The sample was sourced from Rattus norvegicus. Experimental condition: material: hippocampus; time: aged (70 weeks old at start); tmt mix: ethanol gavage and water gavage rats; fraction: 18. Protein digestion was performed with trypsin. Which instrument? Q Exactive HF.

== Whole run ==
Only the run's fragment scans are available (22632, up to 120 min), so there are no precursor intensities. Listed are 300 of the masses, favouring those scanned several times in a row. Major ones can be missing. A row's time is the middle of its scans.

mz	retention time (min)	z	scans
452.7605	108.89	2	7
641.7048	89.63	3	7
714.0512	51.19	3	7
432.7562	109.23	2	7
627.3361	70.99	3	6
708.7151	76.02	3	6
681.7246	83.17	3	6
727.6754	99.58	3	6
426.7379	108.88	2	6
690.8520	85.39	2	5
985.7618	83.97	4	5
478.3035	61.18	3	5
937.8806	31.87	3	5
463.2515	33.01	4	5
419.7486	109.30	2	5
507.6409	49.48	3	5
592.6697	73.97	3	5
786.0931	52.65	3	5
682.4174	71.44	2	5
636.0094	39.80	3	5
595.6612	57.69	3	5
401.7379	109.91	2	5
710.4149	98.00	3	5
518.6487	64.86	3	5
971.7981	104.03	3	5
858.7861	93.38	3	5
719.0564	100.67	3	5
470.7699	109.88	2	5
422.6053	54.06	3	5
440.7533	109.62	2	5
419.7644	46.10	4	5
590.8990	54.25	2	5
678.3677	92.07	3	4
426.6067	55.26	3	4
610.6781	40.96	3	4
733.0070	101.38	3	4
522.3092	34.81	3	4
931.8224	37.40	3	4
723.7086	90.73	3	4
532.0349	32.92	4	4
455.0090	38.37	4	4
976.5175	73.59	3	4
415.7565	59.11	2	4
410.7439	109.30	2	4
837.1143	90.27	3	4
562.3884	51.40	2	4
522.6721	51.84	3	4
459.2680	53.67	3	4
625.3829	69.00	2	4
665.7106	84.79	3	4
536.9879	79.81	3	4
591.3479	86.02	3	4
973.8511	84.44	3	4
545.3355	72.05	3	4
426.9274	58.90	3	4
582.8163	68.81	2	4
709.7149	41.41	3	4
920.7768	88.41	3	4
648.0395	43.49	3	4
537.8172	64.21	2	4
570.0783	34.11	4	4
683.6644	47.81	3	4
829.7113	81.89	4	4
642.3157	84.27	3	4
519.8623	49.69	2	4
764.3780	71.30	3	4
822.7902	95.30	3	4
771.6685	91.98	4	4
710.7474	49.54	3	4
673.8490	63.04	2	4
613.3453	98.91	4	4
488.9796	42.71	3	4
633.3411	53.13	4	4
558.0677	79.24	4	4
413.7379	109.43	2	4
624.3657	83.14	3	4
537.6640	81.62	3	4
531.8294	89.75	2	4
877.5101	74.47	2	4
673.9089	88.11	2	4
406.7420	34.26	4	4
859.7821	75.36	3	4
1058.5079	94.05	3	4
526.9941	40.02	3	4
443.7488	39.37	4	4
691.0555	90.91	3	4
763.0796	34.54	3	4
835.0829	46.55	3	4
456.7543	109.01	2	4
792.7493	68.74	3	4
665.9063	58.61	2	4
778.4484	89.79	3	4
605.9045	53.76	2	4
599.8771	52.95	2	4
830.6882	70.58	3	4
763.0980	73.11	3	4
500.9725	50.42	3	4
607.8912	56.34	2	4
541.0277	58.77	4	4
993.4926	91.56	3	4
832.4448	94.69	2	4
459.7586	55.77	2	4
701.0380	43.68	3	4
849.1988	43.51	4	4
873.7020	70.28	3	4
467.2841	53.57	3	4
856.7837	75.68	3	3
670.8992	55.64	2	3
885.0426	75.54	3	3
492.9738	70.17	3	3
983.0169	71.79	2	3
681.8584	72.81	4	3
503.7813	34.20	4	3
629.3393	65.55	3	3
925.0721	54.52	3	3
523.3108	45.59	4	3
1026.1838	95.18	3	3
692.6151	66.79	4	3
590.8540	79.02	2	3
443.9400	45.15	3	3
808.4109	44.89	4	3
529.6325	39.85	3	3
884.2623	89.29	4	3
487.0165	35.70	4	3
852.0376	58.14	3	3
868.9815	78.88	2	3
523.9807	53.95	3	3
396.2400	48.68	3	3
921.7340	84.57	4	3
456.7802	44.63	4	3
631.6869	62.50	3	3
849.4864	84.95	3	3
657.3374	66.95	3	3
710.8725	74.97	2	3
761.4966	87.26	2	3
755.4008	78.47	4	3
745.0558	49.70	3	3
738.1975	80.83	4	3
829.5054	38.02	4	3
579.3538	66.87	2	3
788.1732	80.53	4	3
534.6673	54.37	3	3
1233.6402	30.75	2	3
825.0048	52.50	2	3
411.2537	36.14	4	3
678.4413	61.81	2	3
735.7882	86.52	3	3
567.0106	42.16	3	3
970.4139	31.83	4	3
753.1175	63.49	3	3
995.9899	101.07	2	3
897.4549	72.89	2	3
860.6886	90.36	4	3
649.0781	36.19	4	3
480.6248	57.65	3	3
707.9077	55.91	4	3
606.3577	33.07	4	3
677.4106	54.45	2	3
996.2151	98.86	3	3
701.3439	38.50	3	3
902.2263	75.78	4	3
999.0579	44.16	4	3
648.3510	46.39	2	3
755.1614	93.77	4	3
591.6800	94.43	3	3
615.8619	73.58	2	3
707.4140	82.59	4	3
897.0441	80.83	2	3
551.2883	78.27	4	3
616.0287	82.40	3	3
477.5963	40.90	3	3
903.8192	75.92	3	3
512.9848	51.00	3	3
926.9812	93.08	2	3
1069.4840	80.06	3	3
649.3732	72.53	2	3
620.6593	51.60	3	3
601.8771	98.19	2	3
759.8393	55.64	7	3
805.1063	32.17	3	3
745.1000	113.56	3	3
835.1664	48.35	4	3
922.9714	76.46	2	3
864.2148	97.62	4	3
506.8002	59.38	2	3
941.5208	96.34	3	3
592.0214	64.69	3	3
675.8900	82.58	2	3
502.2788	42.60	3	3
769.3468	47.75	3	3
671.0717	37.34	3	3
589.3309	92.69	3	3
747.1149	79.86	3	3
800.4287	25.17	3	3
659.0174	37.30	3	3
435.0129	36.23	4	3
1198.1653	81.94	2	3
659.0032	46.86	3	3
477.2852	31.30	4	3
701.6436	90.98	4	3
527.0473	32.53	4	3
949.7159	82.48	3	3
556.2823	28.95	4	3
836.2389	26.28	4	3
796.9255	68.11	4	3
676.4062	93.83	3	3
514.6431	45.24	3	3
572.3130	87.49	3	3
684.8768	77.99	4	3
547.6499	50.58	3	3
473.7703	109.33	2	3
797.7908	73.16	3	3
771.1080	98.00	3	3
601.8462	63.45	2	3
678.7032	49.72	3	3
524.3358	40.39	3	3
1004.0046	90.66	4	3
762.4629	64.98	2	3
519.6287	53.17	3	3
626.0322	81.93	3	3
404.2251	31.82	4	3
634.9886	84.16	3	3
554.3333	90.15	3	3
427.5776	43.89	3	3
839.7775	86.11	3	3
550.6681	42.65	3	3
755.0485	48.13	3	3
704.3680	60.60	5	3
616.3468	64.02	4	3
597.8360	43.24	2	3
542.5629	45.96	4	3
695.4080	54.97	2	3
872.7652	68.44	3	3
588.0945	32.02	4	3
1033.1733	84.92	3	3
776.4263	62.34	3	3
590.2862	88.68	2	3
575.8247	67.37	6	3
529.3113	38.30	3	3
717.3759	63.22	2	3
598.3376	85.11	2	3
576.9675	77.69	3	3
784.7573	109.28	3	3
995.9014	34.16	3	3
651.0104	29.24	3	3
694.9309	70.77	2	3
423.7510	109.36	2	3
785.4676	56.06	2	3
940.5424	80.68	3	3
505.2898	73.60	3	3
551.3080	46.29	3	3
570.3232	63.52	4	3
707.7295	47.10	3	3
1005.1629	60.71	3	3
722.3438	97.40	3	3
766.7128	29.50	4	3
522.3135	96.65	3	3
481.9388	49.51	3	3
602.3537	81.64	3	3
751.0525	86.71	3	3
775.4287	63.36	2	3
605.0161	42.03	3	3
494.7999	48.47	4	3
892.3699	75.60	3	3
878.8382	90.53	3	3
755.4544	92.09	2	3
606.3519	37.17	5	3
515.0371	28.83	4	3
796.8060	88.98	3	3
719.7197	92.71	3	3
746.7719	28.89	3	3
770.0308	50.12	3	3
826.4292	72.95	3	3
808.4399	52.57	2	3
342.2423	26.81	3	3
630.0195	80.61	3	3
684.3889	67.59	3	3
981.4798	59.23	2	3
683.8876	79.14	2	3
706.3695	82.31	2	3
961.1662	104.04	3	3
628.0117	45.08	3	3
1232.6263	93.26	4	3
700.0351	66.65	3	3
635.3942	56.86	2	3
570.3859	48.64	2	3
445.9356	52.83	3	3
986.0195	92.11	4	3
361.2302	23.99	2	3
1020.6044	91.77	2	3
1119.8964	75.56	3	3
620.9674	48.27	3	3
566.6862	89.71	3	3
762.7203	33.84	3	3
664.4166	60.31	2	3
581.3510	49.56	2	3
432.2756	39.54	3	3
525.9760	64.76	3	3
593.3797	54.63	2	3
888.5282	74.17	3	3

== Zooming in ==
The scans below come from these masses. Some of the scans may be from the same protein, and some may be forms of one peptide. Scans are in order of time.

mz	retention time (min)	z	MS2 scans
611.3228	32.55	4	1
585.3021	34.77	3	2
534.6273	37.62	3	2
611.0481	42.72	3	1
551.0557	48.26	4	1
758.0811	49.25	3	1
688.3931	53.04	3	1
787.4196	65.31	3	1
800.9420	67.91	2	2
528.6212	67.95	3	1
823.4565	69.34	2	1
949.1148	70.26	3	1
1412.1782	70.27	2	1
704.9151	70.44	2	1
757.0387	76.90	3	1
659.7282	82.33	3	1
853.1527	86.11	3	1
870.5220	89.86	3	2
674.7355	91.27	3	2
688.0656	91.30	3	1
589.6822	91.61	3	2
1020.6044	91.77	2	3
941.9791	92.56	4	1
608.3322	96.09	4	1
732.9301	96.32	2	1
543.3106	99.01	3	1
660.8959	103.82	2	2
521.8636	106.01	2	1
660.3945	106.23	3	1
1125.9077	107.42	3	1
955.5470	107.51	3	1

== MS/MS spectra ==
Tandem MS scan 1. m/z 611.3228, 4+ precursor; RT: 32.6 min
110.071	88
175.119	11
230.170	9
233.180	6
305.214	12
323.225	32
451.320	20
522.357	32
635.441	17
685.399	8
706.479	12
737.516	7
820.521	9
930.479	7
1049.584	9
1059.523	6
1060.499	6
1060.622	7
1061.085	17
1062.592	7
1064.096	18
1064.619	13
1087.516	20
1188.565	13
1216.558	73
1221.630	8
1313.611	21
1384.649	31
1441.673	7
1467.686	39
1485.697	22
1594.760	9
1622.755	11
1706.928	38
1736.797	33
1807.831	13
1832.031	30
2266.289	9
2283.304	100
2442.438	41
Peak assignments:
y1: 451.320
y2: 522.357
y3: 635.441
y4: 706.479
y5: 820.521
b6: 1087.516
b7: 1216.558
b8: 1313.611
b9: 1384.649
b10: 1485.697
b11: 1622.755
b12: 1736.797
b13: 1807.831
b10-H2O: 1467.686
a6: 1059.523
a7: 1188.565
a11: 1594.760
precursor++: 1221.630
Imm-H: 110.071
tag ion: 305.214
Peptide call: [+304.2071]-IH[+57.0215]EGC[+57.0215]EEPATHNALAK[+304.2071], probability 70%
From: Clathrin heavy chain 1 (Cltc, P11442), if the peptide is right

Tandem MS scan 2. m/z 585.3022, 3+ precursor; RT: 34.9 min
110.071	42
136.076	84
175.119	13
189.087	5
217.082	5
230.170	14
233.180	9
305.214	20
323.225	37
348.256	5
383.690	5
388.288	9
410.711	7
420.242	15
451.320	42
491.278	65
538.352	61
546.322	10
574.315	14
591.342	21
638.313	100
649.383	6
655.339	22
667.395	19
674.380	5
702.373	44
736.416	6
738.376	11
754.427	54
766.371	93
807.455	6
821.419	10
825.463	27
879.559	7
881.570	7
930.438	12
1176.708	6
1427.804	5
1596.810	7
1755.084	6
Peak assignments:
y1: 451.320
y2: 538.352
y3: 667.395
y4: 754.427
y5: 825.463
b1: 420.242
b2: 491.278
b3: 638.313
b4: 766.371
y3-H2O: 649.383
y4-H2O: 736.416
y5-H2O: 807.455
b3-CH4SO: 574.315
b4-CH4SO: 702.373
a4: 738.376
int(SE-CO): 189.087
int(SE): 217.082
Imm-Y: 136.076
tag ion: 305.214
Peptide call: [+304.2071]-DAM[+15.9949]QYASESK[+304.2071], probability 99%
From: Clathrin heavy chain 1 (Cltc, P11442)

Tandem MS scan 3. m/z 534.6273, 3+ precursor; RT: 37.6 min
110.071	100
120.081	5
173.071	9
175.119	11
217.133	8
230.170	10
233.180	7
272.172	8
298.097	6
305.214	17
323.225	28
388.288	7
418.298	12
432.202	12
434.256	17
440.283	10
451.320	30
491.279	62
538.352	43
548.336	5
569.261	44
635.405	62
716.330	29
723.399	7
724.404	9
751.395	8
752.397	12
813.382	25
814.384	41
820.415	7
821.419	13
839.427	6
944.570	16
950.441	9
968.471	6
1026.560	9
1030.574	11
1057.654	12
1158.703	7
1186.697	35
Peak assignments:
y1: 451.320
y2: 538.352
y3: 635.405
b1: 434.256
b2: 491.279
b4: 751.395
b5-H2O: 820.415
a4: 723.399
tag ion: 305.214
Peptide call: [+304.2071]-EGPYSEPSK[+304.2071], probability 99%
From: Paralemmin A kinase anchor protein (Pakap, A0A8I6A5A3)

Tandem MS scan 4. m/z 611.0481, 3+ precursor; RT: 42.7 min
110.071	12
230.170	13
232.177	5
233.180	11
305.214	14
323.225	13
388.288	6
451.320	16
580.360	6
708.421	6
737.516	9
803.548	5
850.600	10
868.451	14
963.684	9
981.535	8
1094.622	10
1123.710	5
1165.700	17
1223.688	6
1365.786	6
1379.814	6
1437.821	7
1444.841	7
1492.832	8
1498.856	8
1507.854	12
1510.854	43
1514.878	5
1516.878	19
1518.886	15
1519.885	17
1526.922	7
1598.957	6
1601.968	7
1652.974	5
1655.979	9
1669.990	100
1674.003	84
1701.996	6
Peak assignments:
y1: 451.320
y2: 580.360
y3: 708.421
y4: 868.451
y5: 981.535
y6: 1094.622
b1: 737.516
b2: 850.600
b3: 963.684
b4: 1123.710
tag ion: 305.214
Peptide call: [+304.2071]-K[+304.2071]LLC[+57.0215]QEK[+304.2071], probability 99%
From: Protein phosphatase 4, regulatory subunit 4 (Ppp4r4, A0A8I6ADF5)

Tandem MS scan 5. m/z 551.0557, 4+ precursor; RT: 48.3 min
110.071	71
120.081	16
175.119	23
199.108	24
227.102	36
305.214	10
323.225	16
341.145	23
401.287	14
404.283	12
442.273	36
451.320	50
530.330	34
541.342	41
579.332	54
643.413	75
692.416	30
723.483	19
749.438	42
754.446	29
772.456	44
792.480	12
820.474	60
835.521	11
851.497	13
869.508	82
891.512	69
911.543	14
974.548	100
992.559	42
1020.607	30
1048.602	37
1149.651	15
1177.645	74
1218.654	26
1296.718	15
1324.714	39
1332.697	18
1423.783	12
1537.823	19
Peak assignments:
y1: 175.119
y3: 401.287
y4: 530.330
y5: 643.413
y6: 772.456
y7: 869.508
b1: 442.273
b2: 579.332
b3: 692.416
b4: 749.438
b5: 820.474
b6: 891.512
b7: 992.559
b9: 1218.654
b10: 1332.697
y6-H2O: 754.446
y7-H2O: 851.497
b7-H2O: 974.548
a5: 792.480
int(TP): 199.108
int(PE): 227.102
int(PEN): 341.145
Imm-H: 110.071
tag ion: 305.214
Peptide call: [+304.2071]-HHLGAATPENPEIELLR, probability 99%
From: RCG31143 (Mycbp, A6IS38)

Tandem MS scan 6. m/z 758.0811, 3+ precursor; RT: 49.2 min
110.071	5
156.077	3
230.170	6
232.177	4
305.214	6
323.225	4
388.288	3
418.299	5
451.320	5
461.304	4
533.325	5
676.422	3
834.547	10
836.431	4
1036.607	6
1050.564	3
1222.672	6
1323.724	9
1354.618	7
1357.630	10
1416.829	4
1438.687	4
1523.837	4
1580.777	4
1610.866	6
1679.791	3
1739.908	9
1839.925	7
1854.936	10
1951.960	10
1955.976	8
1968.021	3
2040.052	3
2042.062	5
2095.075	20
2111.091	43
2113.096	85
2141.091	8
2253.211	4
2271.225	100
Peak assignments:
y1: 451.320
y4: 834.547
y6: 1036.607
y8: 1222.672
y9: 1323.724
y11: 1523.837
y12: 1610.866
y13: 1739.908
y14: 1854.936
b1: 418.299
b2: 533.325
b5: 836.431
b7: 1050.564
b11: 1438.687
tag ion: 305.214
Peptide call: [+304.2071]-IDESSLTGESDQVRK[+304.2071], probability 99%
From: Plasma membrane calcium-transporting ATPase 2 (Atp2b2, P11506)

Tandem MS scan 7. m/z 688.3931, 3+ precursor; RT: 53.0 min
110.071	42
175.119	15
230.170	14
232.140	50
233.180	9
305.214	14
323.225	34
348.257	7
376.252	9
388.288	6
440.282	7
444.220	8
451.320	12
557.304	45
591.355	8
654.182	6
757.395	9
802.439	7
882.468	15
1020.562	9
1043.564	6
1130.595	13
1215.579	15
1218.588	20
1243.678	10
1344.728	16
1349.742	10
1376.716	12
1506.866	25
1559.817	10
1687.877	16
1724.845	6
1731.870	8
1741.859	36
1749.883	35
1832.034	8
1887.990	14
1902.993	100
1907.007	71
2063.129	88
Peak assignments:
y1: 175.119
y2: 232.140
y4: 444.220
y5: 557.304
y8: 882.468
b5++: 591.355
b8: 1506.866
b11: 1832.034
tag ion: 305.214
Peptide call: [+304.2071]-EEVSK[+304.2071]PLDIPDGR, probability 90%
From: Glucocorticoid-induced transcript 1 protein (Glcci1, A0A0G2JU60)

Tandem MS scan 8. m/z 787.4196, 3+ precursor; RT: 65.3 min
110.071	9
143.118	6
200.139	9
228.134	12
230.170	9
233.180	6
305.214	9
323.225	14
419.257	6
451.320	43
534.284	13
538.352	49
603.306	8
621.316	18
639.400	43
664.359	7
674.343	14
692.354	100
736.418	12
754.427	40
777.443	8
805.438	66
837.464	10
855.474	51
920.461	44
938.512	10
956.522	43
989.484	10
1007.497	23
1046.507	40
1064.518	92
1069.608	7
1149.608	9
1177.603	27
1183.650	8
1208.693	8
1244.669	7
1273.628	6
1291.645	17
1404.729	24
Peak assignments:
y1: 451.320
y2: 538.352
y3: 639.400
y4: 754.427
y5: 855.474
y6: 956.522
y7: 1069.608
y8: 1183.650
b1: 419.257
b2: 534.284
b3: 621.316
b4: 692.354
b5: 805.438
b6: 920.461
b7: 1007.497
b8: 1064.518
b9: 1177.603
b10: 1291.645
b11: 1404.729
y4-H2O: 736.418
y5-H2O: 837.464
y6-H2O: 938.512
b3-H2O: 603.306
b4-H2O: 674.343
b7-H2O: 989.484
b8-H2O: 1046.507
b10-H2O: 1273.628
a4: 664.359
a5: 777.443
a9: 1149.608
int(IN-CO): 200.139
int(IN): 228.134
tag ion: 305.214
Peptide call: [+304.2071]-NN[+0.9840]SAIDSGINLTTDTSK[+304.2071], probability 85%; else [+304.2071]-N[+0.9840]NSAIDSGINLTTDTSK[+304.2071], probability 10%
From: Plasma membrane calcium-transporting ATPase 2 (Atp2b2, P11506)

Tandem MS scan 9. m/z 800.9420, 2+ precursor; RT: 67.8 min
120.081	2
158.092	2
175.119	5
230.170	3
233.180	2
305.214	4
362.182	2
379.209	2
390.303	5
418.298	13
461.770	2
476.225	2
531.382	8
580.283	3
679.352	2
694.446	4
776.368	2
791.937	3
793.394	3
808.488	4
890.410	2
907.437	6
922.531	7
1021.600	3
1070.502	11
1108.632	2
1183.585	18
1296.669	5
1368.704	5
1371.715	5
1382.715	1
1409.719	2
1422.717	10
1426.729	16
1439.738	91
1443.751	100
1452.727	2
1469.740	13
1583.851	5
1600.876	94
Peak assignments:
y1: 175.119
y3: 379.209
y5: 580.283
y6: 679.352
y7: 793.394
y8: 907.437
y9: 1070.502
y10: 1183.585
b1: 418.298
b2: 531.382
b3: 694.446
b4: 808.488
b5: 922.531
b6: 1021.600
b7: 1108.632
y1-NH3: 158.092
y3-NH3: 362.182
y4-NH3: 476.225
y7-NH3: 776.368
y8-NH3: 890.410
a1: 390.303
precursor-H2O++: 791.937
precursor: 1600.876
Imm-F: 120.081
tag ion: 305.214
Peptide call: [+304.2071]-LLYNNVSNFGR, probability 99%
From: Clathrin heavy chain 1 (Cltc, P11442)

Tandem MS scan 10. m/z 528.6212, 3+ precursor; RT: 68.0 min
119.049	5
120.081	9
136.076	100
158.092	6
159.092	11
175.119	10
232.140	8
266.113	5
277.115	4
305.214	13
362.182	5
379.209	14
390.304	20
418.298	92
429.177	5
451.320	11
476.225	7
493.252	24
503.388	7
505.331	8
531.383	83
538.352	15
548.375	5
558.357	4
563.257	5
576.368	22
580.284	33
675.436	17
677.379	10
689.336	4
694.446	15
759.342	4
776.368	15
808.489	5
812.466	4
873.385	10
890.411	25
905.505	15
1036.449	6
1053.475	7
Against scan 9, the neutral mass is about 17.03 Da lighter. The peaks in common include scan 9's b1, b2, b3, b4, y1, y3 and y5. Shifted by that mass: that scan's b5 to 905.505, y7 to 776.368, y8 to 890.411, y9 to 1053.475.
Peak assignments:
y1: 175.119
y2: 232.140
y3: 379.209
y4: 493.252
y5: 580.284
y7: 776.368
y8: 890.411
y9: 1053.475
b1: 418.298
b2: 531.383
b3: 694.446
b4: 808.489
b5: 905.505
y1-NH3: 158.092
y3-NH3: 362.182
y4-NH3: 476.225
y5-NH3: 563.257
y7-NH3: 759.342
y8-NH3: 873.385
y9-NH3: 1036.449
a1: 390.304
a2: 503.388
Imm-F: 120.081
Imm-Y: 136.076
tag ion: 305.214
Peptide call: [+304.2071]-LLYNN[-17.0265]VSNFGR, probability 75%
From: Clathrin heavy chain 1 (Cltc, P11442), if the peptide is right

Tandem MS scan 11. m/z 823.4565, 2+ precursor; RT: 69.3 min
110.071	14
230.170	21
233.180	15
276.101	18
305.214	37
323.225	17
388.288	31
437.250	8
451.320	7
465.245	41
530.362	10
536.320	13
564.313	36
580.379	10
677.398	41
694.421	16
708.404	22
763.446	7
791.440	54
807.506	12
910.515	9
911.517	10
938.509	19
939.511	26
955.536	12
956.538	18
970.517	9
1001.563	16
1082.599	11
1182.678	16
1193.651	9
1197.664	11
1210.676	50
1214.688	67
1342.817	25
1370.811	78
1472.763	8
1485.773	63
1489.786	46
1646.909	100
Peak assignments:
y2: 276.101
y3: 708.404
y6: 1082.599
b1: 465.245
b2: 564.313
b3: 677.398
b4: 791.440
b5: 938.509
b6: 1370.811
a1: 437.250
a2: 536.320
a4: 763.446
a5: 910.515
a6: 1342.817
int(NFK[+304.2071]): 694.421
int(LNFK[+304.2071]): 807.506
tag ion: 305.214
Peptide call: [+304.2071]-C[+57.0215]VLNFK[+304.2071]PC[+57.0215], probability 99%
From: Oxysterol-binding protein-related protein 1 (Osbpl1a, Q8K4M9)

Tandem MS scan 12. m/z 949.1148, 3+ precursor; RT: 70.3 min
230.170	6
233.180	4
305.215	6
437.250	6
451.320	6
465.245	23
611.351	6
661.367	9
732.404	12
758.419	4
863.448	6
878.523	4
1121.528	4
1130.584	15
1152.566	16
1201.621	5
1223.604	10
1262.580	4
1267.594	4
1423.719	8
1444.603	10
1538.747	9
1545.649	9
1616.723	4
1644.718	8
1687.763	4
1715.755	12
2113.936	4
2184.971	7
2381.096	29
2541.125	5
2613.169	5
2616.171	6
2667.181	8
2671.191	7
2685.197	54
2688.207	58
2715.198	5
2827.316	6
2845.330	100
Peak assignments:
y1: 451.320
y2: 611.351
y3: 758.419
y7: 1130.584
y8: 1201.621
y16: 2113.936
y17: 2184.971
y19: 2381.096
b1: 465.245
b3: 661.367
b4: 732.404
b5: 863.448
b7: 1121.528
b10: 1444.603
b11: 1545.649
b12: 1644.718
b13: 1715.755
a1: 437.250
a12: 1616.723
a13: 1687.763
precursor: 2845.330
tag ion: 305.215
Peptide call: [+304.2071]-C[+57.0215]PVAMEEADDTVAPSSTFC[+57.0215]K[+304.2071] with a sodium ion in place of a proton (+21.982 Da); the site is not settled, probability 90%
From: Beta-arrestin-1 (Arrb1, P29066)

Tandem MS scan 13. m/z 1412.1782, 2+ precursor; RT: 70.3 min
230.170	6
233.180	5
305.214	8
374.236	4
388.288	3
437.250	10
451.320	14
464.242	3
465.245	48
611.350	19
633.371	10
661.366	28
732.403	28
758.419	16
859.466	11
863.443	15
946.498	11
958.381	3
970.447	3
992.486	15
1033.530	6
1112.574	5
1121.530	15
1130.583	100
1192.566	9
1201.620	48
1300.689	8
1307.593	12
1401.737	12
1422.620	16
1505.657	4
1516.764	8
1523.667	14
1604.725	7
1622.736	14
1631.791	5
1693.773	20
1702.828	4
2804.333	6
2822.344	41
Relative to scan 12, the neutral mass is about 21.98 Da lighter. Shared peaks include that scan's b4, b5, b7, y1, y2, y3, y7 and y8. Moved by the same mass: that scan's b10 to 1422.620, b11 to 1523.667, b12 to 1622.736, b13 to 1693.773.
Peak assignments:
y1: 451.320
y2: 611.350
y3: 758.419
y4: 859.466
y5: 946.498
y6: 1033.530
y7: 1130.583
y8: 1201.620
y9: 1300.689
y10: 1401.737
y11: 1516.764
y12: 1631.791
y13: 1702.828
b1: 465.245
b3: 661.366
b4: 732.403
b5: 863.443
b6: 992.486
b7: 1121.530
b8: 1192.566
b9: 1307.593
b10: 1422.620
b11: 1523.667
b12: 1622.736
b13: 1693.773
y7-H2O: 1112.574
b11-H2O: 1505.657
b12-H2O: 1604.725
a1: 437.250
a3: 633.371
tag ion: 305.214
Peptide call: [+304.2071]-C[+57.0215]PVAMEEADDTVAPSSTFC[+57.0215]K[+304.2071], probability 99%
From: Beta-arrestin-1 (Arrb1, P29066)

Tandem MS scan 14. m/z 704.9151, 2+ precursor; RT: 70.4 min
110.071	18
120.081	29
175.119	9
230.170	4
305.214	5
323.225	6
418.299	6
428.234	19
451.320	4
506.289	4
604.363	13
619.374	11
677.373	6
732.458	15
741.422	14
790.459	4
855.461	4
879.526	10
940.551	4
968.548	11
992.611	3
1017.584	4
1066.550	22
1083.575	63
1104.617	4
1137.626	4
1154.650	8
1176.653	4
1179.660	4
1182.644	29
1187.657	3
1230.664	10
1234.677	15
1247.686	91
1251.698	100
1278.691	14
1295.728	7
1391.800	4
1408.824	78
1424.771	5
Peak assignments:
y1: 175.119
y6: 677.373
y7: 790.459
y9: 1017.584
b2: 506.289
b3: 619.374
b4: 732.458
b5: 879.526
b6: 992.611
precursor: 1408.824
Imm-F: 120.081
tag ion: 305.214
Peptide call: [+304.2071]-SNLIFLAGNR, probability 90%
From: Alanyl-tRNA editing protein Aarsd1 (Aarsd1, Q5XI97)

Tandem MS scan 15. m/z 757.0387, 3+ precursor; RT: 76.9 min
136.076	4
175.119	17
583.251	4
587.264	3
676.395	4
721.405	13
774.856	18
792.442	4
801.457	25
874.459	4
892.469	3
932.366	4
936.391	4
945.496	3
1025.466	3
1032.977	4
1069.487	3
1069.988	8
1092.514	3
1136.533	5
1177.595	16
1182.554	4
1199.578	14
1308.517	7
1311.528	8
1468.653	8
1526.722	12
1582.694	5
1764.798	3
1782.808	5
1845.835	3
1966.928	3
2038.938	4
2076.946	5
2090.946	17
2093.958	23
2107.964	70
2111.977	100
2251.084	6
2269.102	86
Peak assignments:
y1: 175.119
y7: 801.457
y10: 1177.595
y13++: 774.856
b4: 721.405
b5: 792.442
b7: 1092.514
b10: 1468.653
b11: 1582.694
b13: 1782.808
b15: 1966.928
y16-H2O: 1845.835
b13-H2O: 1764.798
precursor: 2269.102
Imm-Y: 136.076
Peptide call: [+304.2071]-TSIDAYDNFDNISLAQR, carrying a sodium ion in place of a proton (+21.982 Da) at an undetermined site, probability 90%
From: Clathrin heavy chain 1 (Cltc, P11442)

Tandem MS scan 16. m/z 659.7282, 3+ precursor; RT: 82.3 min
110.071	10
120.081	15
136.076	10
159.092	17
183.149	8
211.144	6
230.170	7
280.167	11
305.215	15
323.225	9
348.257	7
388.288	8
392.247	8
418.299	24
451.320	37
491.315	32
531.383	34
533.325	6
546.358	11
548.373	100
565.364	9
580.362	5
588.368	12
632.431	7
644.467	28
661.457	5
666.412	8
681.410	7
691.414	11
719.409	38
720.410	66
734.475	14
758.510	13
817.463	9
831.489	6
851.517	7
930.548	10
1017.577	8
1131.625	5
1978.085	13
Peak assignments:
y1: 451.320
y2: 548.373
y4: 734.475
b1: 392.247
b2: 491.315
b3: 588.368
b4: 719.409
a4: 691.414
tag ion: 305.215
Peptide call: [+304.2071]-SVPMPLSNISVPK[+304.2071], probability 99%
From: Glucocorticoid-induced transcript 1 protein (Glcci1, A0A0G2JU60)

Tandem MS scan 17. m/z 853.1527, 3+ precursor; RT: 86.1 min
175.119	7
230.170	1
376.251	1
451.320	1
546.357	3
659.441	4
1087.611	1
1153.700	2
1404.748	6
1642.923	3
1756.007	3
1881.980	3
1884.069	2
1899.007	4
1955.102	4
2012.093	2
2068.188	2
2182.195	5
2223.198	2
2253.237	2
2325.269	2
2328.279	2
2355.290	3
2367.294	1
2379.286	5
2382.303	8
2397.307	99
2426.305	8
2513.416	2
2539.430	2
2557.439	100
Peak assignments:
y1: 175.119
y10: 1087.611
y13: 1404.748
y18: 1899.007
y19: 2012.093
y21: 2182.195
b1: 376.251
b3: 546.357
b4: 659.441
b9: 1153.700
b14: 1642.923
b15: 1756.007
b16: 1884.069
b17: 1955.102
b18: 2068.188
y18-NH3: 1881.980
precursor: 2557.439
Peptide call: [+304.2071]-AGLLPSGPRPGYTAIQALLSDR, probability 99%
From: NADPH:adrenodoxin oxidoreductase, mitochondrial (Fdxr, P56522)

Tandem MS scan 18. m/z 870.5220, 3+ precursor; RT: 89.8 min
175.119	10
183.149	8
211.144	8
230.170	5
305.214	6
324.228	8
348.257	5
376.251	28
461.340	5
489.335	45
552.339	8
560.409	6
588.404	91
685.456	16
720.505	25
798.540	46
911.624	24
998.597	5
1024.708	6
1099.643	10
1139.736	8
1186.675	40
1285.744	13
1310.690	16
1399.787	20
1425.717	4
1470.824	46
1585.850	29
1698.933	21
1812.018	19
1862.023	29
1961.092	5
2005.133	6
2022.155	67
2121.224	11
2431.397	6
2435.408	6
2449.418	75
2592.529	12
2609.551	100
Peak assignments:
y1: 175.119
y3: 720.505
y5: 998.597
y6: 1099.643
y7: 1186.675
y8: 1285.744
y9: 1399.787
y10: 1470.824
y11: 1585.850
y12: 1698.933
y13: 1812.018
y15: 2022.155
y16: 2121.224
b1: 376.251
b2: 489.335
b3: 588.404
b4: 685.456
b5: 798.540
b6: 911.624
b7: 1024.708
b8: 1139.736
y15-NH3: 2005.133
a1: 348.257
a2: 461.340
a3: 560.409
precursor: 2609.551
int(PI-CO): 183.149
int(PI): 211.144
int(PIL): 324.228
int(PILLD): 552.339
tag ion: 305.214
Peptide call: [+304.2071]-AIVPILLDANVSTYDK[+304.2071]IR, probability 99%
From: Syntaxin-binding protein 1 (Stxbp1, P61765)

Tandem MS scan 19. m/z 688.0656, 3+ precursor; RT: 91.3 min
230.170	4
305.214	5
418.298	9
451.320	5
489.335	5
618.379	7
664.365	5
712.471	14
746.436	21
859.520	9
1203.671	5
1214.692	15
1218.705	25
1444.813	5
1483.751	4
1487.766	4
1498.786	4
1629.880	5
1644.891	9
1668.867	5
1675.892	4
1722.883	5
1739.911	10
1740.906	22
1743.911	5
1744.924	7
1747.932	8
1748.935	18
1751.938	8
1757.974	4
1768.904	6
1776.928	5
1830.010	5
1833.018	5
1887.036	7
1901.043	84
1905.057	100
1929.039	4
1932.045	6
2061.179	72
Peak assignments: no assignments
Peptide call: unidentified

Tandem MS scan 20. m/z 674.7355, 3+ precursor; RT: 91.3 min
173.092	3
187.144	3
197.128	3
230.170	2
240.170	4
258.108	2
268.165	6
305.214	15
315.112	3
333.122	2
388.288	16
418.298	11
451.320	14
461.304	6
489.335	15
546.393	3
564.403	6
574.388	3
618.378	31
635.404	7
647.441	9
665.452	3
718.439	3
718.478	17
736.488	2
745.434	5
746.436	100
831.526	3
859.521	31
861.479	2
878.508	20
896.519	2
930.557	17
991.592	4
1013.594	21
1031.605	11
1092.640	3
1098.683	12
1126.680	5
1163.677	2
Peak assignments:
y1: 451.320
y2: 564.403
y3: 647.441
y4: 718.478
y5: 878.508
y6: 991.592
y7: 1092.640
y8: 1163.677
b1: 418.298
b2: 489.335
b3: 618.378
b4: 746.436
b5: 859.521
b6: 930.557
b7: 1031.605
y2-H2O: 546.393
y5-NH3: 861.479
b7-H2O: 1013.594
b8-H2O: 1126.680
a4: 718.439
a5: 831.526
int(AT): 173.092
int(T[-18.0106]L): 197.128
int(EQ): 258.108
int(AT[-18.0106]L): 268.165
int(C[+57.0215]AT[-18.0106]): 315.112
tag ion: 305.214
Peptide call: [+304.2071]-LAEQIATLC[+57.0215]AT[-18.0106]LK[+304.2071], probability 85%
From: Syntaxin-binding protein 1 (Stxbp1, P61765)

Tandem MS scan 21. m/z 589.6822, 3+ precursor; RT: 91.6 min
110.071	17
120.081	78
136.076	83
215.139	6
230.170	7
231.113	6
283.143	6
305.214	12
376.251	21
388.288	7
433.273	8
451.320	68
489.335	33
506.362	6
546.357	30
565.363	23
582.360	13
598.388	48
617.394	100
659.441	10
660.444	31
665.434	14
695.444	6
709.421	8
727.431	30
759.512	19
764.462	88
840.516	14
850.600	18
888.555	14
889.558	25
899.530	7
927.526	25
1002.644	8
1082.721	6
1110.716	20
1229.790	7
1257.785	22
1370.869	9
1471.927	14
Peak assignments:
y1: 451.320
y2: 598.388
y3: 727.431
y4: 840.516
b1: 376.251
b2: 489.335
b3: 617.394
b4: 764.462
b5: 927.526
y3-H2O: 709.421
a5: 899.530
Imm-F: 120.081
Imm-Y: 136.076
tag ion: 305.214
Peptide call: [+304.2071]-AIQFYLEFK[+304.2071], probability 99%
From: Clathrin heavy chain 1 (Cltc, P11442)

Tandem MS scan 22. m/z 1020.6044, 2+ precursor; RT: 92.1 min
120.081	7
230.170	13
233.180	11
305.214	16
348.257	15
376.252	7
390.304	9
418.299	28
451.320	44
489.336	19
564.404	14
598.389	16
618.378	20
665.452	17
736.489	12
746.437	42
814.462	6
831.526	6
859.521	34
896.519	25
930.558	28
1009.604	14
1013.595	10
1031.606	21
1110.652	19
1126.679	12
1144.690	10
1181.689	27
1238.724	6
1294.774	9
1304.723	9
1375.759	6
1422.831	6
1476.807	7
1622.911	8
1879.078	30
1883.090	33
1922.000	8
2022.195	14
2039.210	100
Relative to scan 20, the neutral mass is about 18.01 Da heavier. Shared peaks include scan 20's b2, b3, b4, b5, b6, b7, y1 and y2. Shifted by that mass: that scan's y3 to 665.452, y4 to 736.489, y5 to 896.519, y6 to 1009.604, y7 to 1110.652.
Peak assignments:
y1: 451.320
y2: 564.404
y3: 665.452
y4: 736.489
y5: 896.519
y6: 1009.604
y7: 1110.652
y8: 1181.689
y9: 1294.774
y10: 1422.831
y12: 1622.911
b1: 418.299
b2: 489.336
b3: 618.378
b4: 746.437
b5: 859.521
b6: 930.558
b7: 1031.606
b8: 1144.690
b9: 1304.723
b10: 1375.759
b11: 1476.807
b7-H2O: 1013.595
b8-H2O: 1126.679
a1: 390.304
a5: 831.526
tag ion: 305.214
Peptide call: [+304.2071]-LAEQIATLC[+57.0215]ATLK[+304.2071], probability 99%
From: Syntaxin-binding protein 1 (Stxbp1, P61765)

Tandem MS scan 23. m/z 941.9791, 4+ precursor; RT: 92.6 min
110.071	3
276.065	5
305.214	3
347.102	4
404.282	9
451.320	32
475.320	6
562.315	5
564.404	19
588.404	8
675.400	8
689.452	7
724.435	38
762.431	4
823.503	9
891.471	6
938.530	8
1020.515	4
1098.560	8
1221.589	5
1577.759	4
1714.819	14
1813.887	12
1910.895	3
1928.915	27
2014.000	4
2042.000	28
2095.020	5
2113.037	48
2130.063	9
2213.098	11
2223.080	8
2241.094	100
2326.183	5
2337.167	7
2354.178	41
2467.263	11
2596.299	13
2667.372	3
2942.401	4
Peak assignments:
y1: 451.320
y2: 564.404
y3: 724.435
y4: 823.503
y5: 938.530
y6: 1098.560
b3: 562.315
b4: 675.400
b5: 762.431
b6: 891.471
b7: 1020.515
b9: 1221.589
b13: 1577.759
b14: 1714.819
b15: 1813.887
b16: 1928.915
b17: 2042.000
b18: 2113.037
b19: 2241.094
b20: 2354.178
b21: 2467.263
b22: 2596.299
b25: 2942.401
b16-H2O: 1910.895
b18-H2O: 2095.020
b19-H2O: 2223.080
b20-NH3: 2337.167
a17: 2014.000
a19: 2213.098
a20: 2326.183
int(C[+57.0215]D): 276.065
int(AC[+57.0215]D): 347.102
Imm-H: 110.071
tag ion: 305.214
Peptide call: [+304.2071]-GAEISEENSEGGLHVDLAQIIEAC[+57.0215]DVC[+57.0215]LK[+304.2071], probability 99%
From: Eukaryotic translation initiation factor 3 subunit M (Eif3m, A6HNV6)

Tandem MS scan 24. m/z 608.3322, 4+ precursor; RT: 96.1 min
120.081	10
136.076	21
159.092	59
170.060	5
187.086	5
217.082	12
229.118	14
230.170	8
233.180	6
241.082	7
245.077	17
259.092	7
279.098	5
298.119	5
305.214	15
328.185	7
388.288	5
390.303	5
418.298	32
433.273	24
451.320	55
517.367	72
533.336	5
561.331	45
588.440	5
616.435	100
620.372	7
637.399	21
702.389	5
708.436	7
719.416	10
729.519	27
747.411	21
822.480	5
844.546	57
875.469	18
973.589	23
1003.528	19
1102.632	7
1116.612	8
Peak assignments:
y1: 451.320
y2: 637.399
y3: 708.436
y4: 822.480
b1: 433.273
b2: 561.331
b3: 747.411
b4: 875.469
b5: 1003.528
b6: 1116.612
y2-NH3: 620.372
a2: 533.336
a3: 719.416
int(DT): 217.082
int(YD): 279.098
Imm-Y: 136.076
Imm-W: 159.092
tag ion: 305.214
Peptide call: [+304.2071]-QQWQQLYDTLNAWK[+304.2071], probability 99%
From: Eukaryotic translation initiation factor 3 subunit M (Eif3m, A6HNV6)

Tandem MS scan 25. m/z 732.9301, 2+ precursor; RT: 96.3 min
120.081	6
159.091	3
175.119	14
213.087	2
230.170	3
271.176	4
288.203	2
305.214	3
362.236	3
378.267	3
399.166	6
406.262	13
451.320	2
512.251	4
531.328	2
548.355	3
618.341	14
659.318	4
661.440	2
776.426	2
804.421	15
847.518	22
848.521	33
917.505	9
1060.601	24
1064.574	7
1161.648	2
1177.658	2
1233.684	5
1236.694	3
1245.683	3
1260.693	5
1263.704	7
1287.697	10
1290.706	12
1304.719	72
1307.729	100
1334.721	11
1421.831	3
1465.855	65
Peak assignments:
y1: 175.119
y2: 288.203
y4: 548.355
y5: 661.440
y6: 847.518
b1: 406.262
b3: 618.341
b4: 804.421
b5: 917.505
b6: 1064.574
b7: 1177.658
y2-NH3: 271.176
y4-NH3: 531.328
a1: 378.267
a4: 776.426
int(PDW): 399.166
int(PDWI): 512.251
int(PDWIF): 659.318
Imm-F: 120.081
Imm-W: 159.091
tag ion: 305.214
Peptide call: [+304.2071]-TPDWIFLLR, probability 99%
From: Clathrin heavy chain 1 (Cltc, P11442)

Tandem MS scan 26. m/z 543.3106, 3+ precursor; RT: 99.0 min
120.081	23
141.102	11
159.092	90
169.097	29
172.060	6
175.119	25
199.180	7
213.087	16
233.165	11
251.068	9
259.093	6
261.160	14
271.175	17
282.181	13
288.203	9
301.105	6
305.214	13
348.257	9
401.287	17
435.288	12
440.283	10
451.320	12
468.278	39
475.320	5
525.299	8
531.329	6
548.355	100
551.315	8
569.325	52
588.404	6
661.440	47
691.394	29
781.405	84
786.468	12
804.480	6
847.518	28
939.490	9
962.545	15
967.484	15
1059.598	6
Compared with scan 25, this peptide measures about 163.06 Da heavier. Shared peaks include that scan's y1, y2, y4, y5 and y6. Shifted by that mass: that scan's b1 to 569.325 (b2 here), b3 to 781.405 (b4 here), b4 to 967.484 (b5 here).
Peak assignments:
y1: 175.119
y2: 288.203
y3: 401.287
y4: 548.355
y5: 661.440
y6: 847.518
y7: 962.545
y8: 1059.598
b1: 468.278
b2: 569.325
b4: 781.405
b5: 967.484
y2-NH3: 271.175
y4-NH3: 531.329
b2-H2O: 551.315
a1: 440.283
a5: 939.490
int(PD): 213.087
int(IF-CO): 233.165
int(IF): 261.160
Imm-F: 120.081
Imm-W: 159.092
tag ion: 305.214
Peptide call: [+304.2071]-YTPDWIFLLR, probability 99%
From: Clathrin heavy chain 1 (Cltc, P11442)

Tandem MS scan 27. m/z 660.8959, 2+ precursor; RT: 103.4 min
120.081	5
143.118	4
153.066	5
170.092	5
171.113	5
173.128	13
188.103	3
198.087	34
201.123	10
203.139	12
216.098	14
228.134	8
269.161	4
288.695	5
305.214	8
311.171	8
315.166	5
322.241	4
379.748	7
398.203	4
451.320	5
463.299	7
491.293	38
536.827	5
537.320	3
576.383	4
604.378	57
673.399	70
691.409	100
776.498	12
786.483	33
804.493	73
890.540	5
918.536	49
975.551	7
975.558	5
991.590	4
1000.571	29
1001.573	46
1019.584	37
Peak assignments:
y2: 203.139
b1: 491.293
b2: 604.378
b3: 691.409
b4: 804.493
b5: 918.536
b6: 1019.584
b3-H2O: 673.399
b4-H2O: 786.483
b6-H2O: 1001.573
a1: 463.299
a2: 576.383
a4: 776.498
a5: 890.540
a6: 991.590
int(VA-CO): 143.118
int(VA): 171.113
int(IS-CO): 173.128
int(NT-CO): 188.103
int(NT-H2O): 198.087
int(IS): 201.123
int(NT): 216.098
int(LN): 228.134
int(SLN): 315.166
tag ion: 305.214
Peptide call: [+304.2071]-WISLNTVAL, probability 99%
From: Clathrin heavy chain 1 (Cltc, P11442)

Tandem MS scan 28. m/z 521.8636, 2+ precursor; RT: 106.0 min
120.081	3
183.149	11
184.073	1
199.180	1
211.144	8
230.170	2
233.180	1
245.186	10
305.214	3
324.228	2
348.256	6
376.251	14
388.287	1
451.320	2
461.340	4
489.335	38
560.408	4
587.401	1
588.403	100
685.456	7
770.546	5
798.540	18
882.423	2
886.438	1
Relative to scan 18, the neutral mass is about 1566.83 Da lighter. The peaks in common include that scan's b1, b2, b3, b4 and b5. Shifted by that mass: that scan's y13 to 245.186 (y2 here).
Peak assignments:
y2: 245.186
b1: 376.251
b2: 489.335
b3: 588.403
b4: 685.456
b5: 798.540
a1: 348.256
a2: 461.340
a3: 560.408
a5: 770.546
int(PI-CO): 183.149
int(PI): 211.144
int(PIL): 324.228
tag ion: 305.214
Peptide call: [+304.2071]-AIVPILL, probability 90%
From: Syntaxin-binding protein 1 (Stxbp1, P61765) (or a close relative)

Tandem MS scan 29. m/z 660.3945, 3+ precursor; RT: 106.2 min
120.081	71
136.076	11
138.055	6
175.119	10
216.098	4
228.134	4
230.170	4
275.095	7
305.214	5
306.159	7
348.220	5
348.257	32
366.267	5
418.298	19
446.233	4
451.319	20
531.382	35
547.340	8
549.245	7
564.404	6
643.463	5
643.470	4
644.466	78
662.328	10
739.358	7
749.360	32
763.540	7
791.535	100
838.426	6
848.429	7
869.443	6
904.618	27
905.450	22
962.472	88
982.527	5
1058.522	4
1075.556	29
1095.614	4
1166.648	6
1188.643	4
Peak assignments:
y1: 175.119
y2: 306.159
y4: 549.245
y5: 662.328
y6: 749.360
y7: 848.429
y8: 905.450
y9: 962.472
y10: 1075.556
y11: 1188.643
b1: 418.298
b2: 531.382
b3: 644.466
b4: 791.535
b5: 904.618
y10-NH3: 1058.522
a4: 763.540
int(LN): 228.134
Imm-F: 120.081
tag ion: 305.214
Peptide call: [+304.2071]-LIIFILGGVSLNEMR, probability 99%
From: Syntaxin-binding protein 1 (Stxbp1, P61765)

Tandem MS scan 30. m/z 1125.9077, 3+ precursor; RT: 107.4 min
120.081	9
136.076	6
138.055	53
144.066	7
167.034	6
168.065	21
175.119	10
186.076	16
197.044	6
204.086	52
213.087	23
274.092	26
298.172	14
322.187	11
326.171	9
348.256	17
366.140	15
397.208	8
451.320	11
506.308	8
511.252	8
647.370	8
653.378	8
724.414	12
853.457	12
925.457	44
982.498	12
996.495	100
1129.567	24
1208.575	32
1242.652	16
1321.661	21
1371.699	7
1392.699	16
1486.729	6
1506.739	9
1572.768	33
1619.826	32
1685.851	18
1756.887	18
Peak assignments:
y1: 175.119
y2: 322.187
y4: 506.308
y5: 653.378
y6: 724.414
y7: 853.457
y8: 982.498
y9: 1129.567
y10: 1242.652
y11: 1371.699
y13: 1572.768
y14: 1685.851
y15: 1756.887
b3: 647.370
b5: 925.457
b6: 996.495
b8: 1208.575
b9: 1321.661
b10: 1392.699
b11: 1506.739
b12: 1619.826
int(PD): 213.087
int(PDI): 326.171
int(APDI): 397.208
int(PDIAN): 511.252
Imm-F: 120.081
Imm-Y: 136.076
Peptide call: [+304.2071]-LDNYDAPDIANIAISNELFEEAFAIFR, probability 99%
From: Clathrin heavy chain 1 (Cltc, P11442)

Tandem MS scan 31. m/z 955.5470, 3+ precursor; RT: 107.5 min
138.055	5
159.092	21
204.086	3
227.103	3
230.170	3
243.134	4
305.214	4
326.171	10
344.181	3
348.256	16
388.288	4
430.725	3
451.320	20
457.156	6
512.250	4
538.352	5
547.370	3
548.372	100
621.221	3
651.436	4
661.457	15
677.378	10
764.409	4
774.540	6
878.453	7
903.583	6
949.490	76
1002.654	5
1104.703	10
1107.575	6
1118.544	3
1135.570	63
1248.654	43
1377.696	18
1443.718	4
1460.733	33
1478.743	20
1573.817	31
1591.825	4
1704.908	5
Peak assignments:
y1: 451.320
y2: 548.372
y3: 661.457
y4: 774.540
y5: 903.583
y6: 1002.654
b4: 677.378
b5: 764.409
b6: 878.453
b7: 949.490
b8: 1135.570
b9: 1248.654
b10: 1377.696
b11: 1478.743
b12: 1591.825
b13: 1704.908
b8-NH3: 1118.544
b11-H2O: 1460.733
b12-H2O: 1573.817
a8: 1107.575
int(LE): 243.134
int(LET-H2O): 326.171
int(LET): 344.181
Imm-W: 159.092
tag ion: 305.214
Peptide call: [+304.2071]-DTGVSNAWLETLLSAVELLPK[+304.2071], probability 99%
From: Protein phosphatase 4, regulatory subunit 4 (Ppp4r4, A0A8I6ADF5)

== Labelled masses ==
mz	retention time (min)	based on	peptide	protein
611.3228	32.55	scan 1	[+304.2071]-IH[+57.0215]EGC[+57.0215]EEPATHNALAK[+304.2071] (uncertain)	Cltc, if the peptide is right
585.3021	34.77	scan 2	[+304.2071]-DAM[+15.9949]QYASESK[+304.2071]	Cltc
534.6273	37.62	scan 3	[+304.2071]-EGPYSEPSK[+304.2071]	Pakap
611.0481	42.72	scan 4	[+304.2071]-K[+304.2071]LLC[+57.0215]QEK[+304.2071]	Ppp4r4
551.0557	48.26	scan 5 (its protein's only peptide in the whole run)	[+304.2071]-HHLGAATPENPEIELLR	Mycbp (rests on one peptide)
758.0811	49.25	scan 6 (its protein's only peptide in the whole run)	[+304.2071]-IDESSLTGESDQVRK[+304.2071]	Atp2b2 (rests on one peptide)
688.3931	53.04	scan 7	[+304.2071]-EEVSK[+304.2071]PLDIPDGR	Glcci1
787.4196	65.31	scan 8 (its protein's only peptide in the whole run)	[+304.2071]-NN[+0.9840]SAIDSGINLTTDTSK[+304.2071] (site uncertain)	Atp2b2 (rests on one peptide)
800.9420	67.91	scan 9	[+304.2071]-LLYNNVSNFGR	Cltc
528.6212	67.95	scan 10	[+304.2071]-LLYNN[-17.0265]VSNFGR (uncertain)	Cltc, if the peptide is right
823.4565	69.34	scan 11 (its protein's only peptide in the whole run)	[+304.2071]-C[+57.0215]VLNFK[+304.2071]PC[+57.0215]	Osbpl1a (rests on one peptide)
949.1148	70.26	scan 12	[+304.2071]-C[+57.0215]PVAMEEADDTVAPSSTFC[+57.0215]K[+304.2071] with a sodium ion in place of a proton (+21.982 Da); the site is not settled	Arrb1
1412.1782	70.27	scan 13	[+304.2071]-C[+57.0215]PVAMEEADDTVAPSSTFC[+57.0215]K[+304.2071]	Arrb1
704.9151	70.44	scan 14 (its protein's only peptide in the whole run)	[+304.2071]-SNLIFLAGNR	Aarsd1 (rests on one peptide)
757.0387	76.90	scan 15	[+304.2071]-TSIDAYDNFDNISLAQR plus a sodium ion in place of a proton (+21.982 Da), site not determined	Cltc
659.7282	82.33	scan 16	[+304.2071]-SVPMPLSNISVPK[+304.2071]	Glcci1
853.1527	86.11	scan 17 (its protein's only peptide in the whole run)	[+304.2071]-AGLLPSGPRPGYTAIQALLSDR	Fdxr (rests on one peptide)
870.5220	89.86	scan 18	[+304.2071]-AIVPILLDANVSTYDK[+304.2071]IR	Stxbp1
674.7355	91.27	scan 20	[+304.2071]-LAEQIATLC[+57.0215]AT[-18.0106]LK[+304.2071]	Stxbp1
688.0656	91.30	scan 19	unassigned	-
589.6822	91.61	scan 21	[+304.2071]-AIQFYLEFK[+304.2071]	Cltc
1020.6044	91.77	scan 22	[+304.2071]-LAEQIATLC[+57.0215]ATLK[+304.2071]	Stxbp1
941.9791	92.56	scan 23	[+304.2071]-GAEISEENSEGGLHVDLAQIIEAC[+57.0215]DVC[+57.0215]LK[+304.2071]	Eif3m
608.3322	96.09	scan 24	[+304.2071]-QQWQQLYDTLNAWK[+304.2071]	Eif3m
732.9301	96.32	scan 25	[+304.2071]-TPDWIFLLR	Cltc
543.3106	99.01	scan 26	[+304.2071]-YTPDWIFLLR	Cltc
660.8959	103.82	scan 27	[+304.2071]-WISLNTVAL	Cltc
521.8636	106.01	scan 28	[+304.2071]-AIVPILL	Stxbp1 (or a close relative)
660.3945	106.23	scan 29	[+304.2071]-LIIFILGGVSLNEMR	Stxbp1
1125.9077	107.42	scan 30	[+304.2071]-LDNYDAPDIANIAISNELFEEAFAIFR	Cltc
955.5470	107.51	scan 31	[+304.2071]-DTGVSNAWLETLLSAVELLPK[+304.2071]	Ppp4r4

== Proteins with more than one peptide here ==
- Scans 2, 9, 15, 21, 25, 26, 27 and 30: 8 peptides of Clathrin heavy chain 1 (Cltc, P11442). These scans cover residues 113-121, 510-519, 1047-1073, 1216-1226, 1407-1415, 1482-1498 and 1536-1545 of its 1675 residues. Scans 1 and 10 may belong here too.
- Scans 4 and 31: 2 peptides of Protein phosphatase 4, regulatory subunit 4 (Ppp4r4, A0A8I6ADF5). These scans cover residues 148-168 and 656-662 of its 972 residues.
- Scans 6 and 8: 2 peptides of Plasma membrane calcium-transporting ATPase 2 (Atp2b2, P11506). These scans cover residues 236-250 and 1209-1225 of its 1243 residues.
- Scans 7 and 16: 2 peptides of Glucocorticoid-induced transcript 1 protein (Glcci1, A0A0G2JU60). These scans cover residues 264-276 and 305-317 of its 534 residues.
- Scans 18, 20, 22, 28 and 29: 4 peptides of Syntaxin-binding protein 1 (Stxbp1, P61765). These scans cover residues 172-184, 389-406 and 537-551 of its 594 residues. 1 of the peptides could also come from a close relative.
- Scans 23 and 24: 2 peptides of Eukaryotic translation initiation factor 3 subunit M (Eif3m, A6HNV6). These scans cover residues 26-54 and 345-358 of its 374 residues.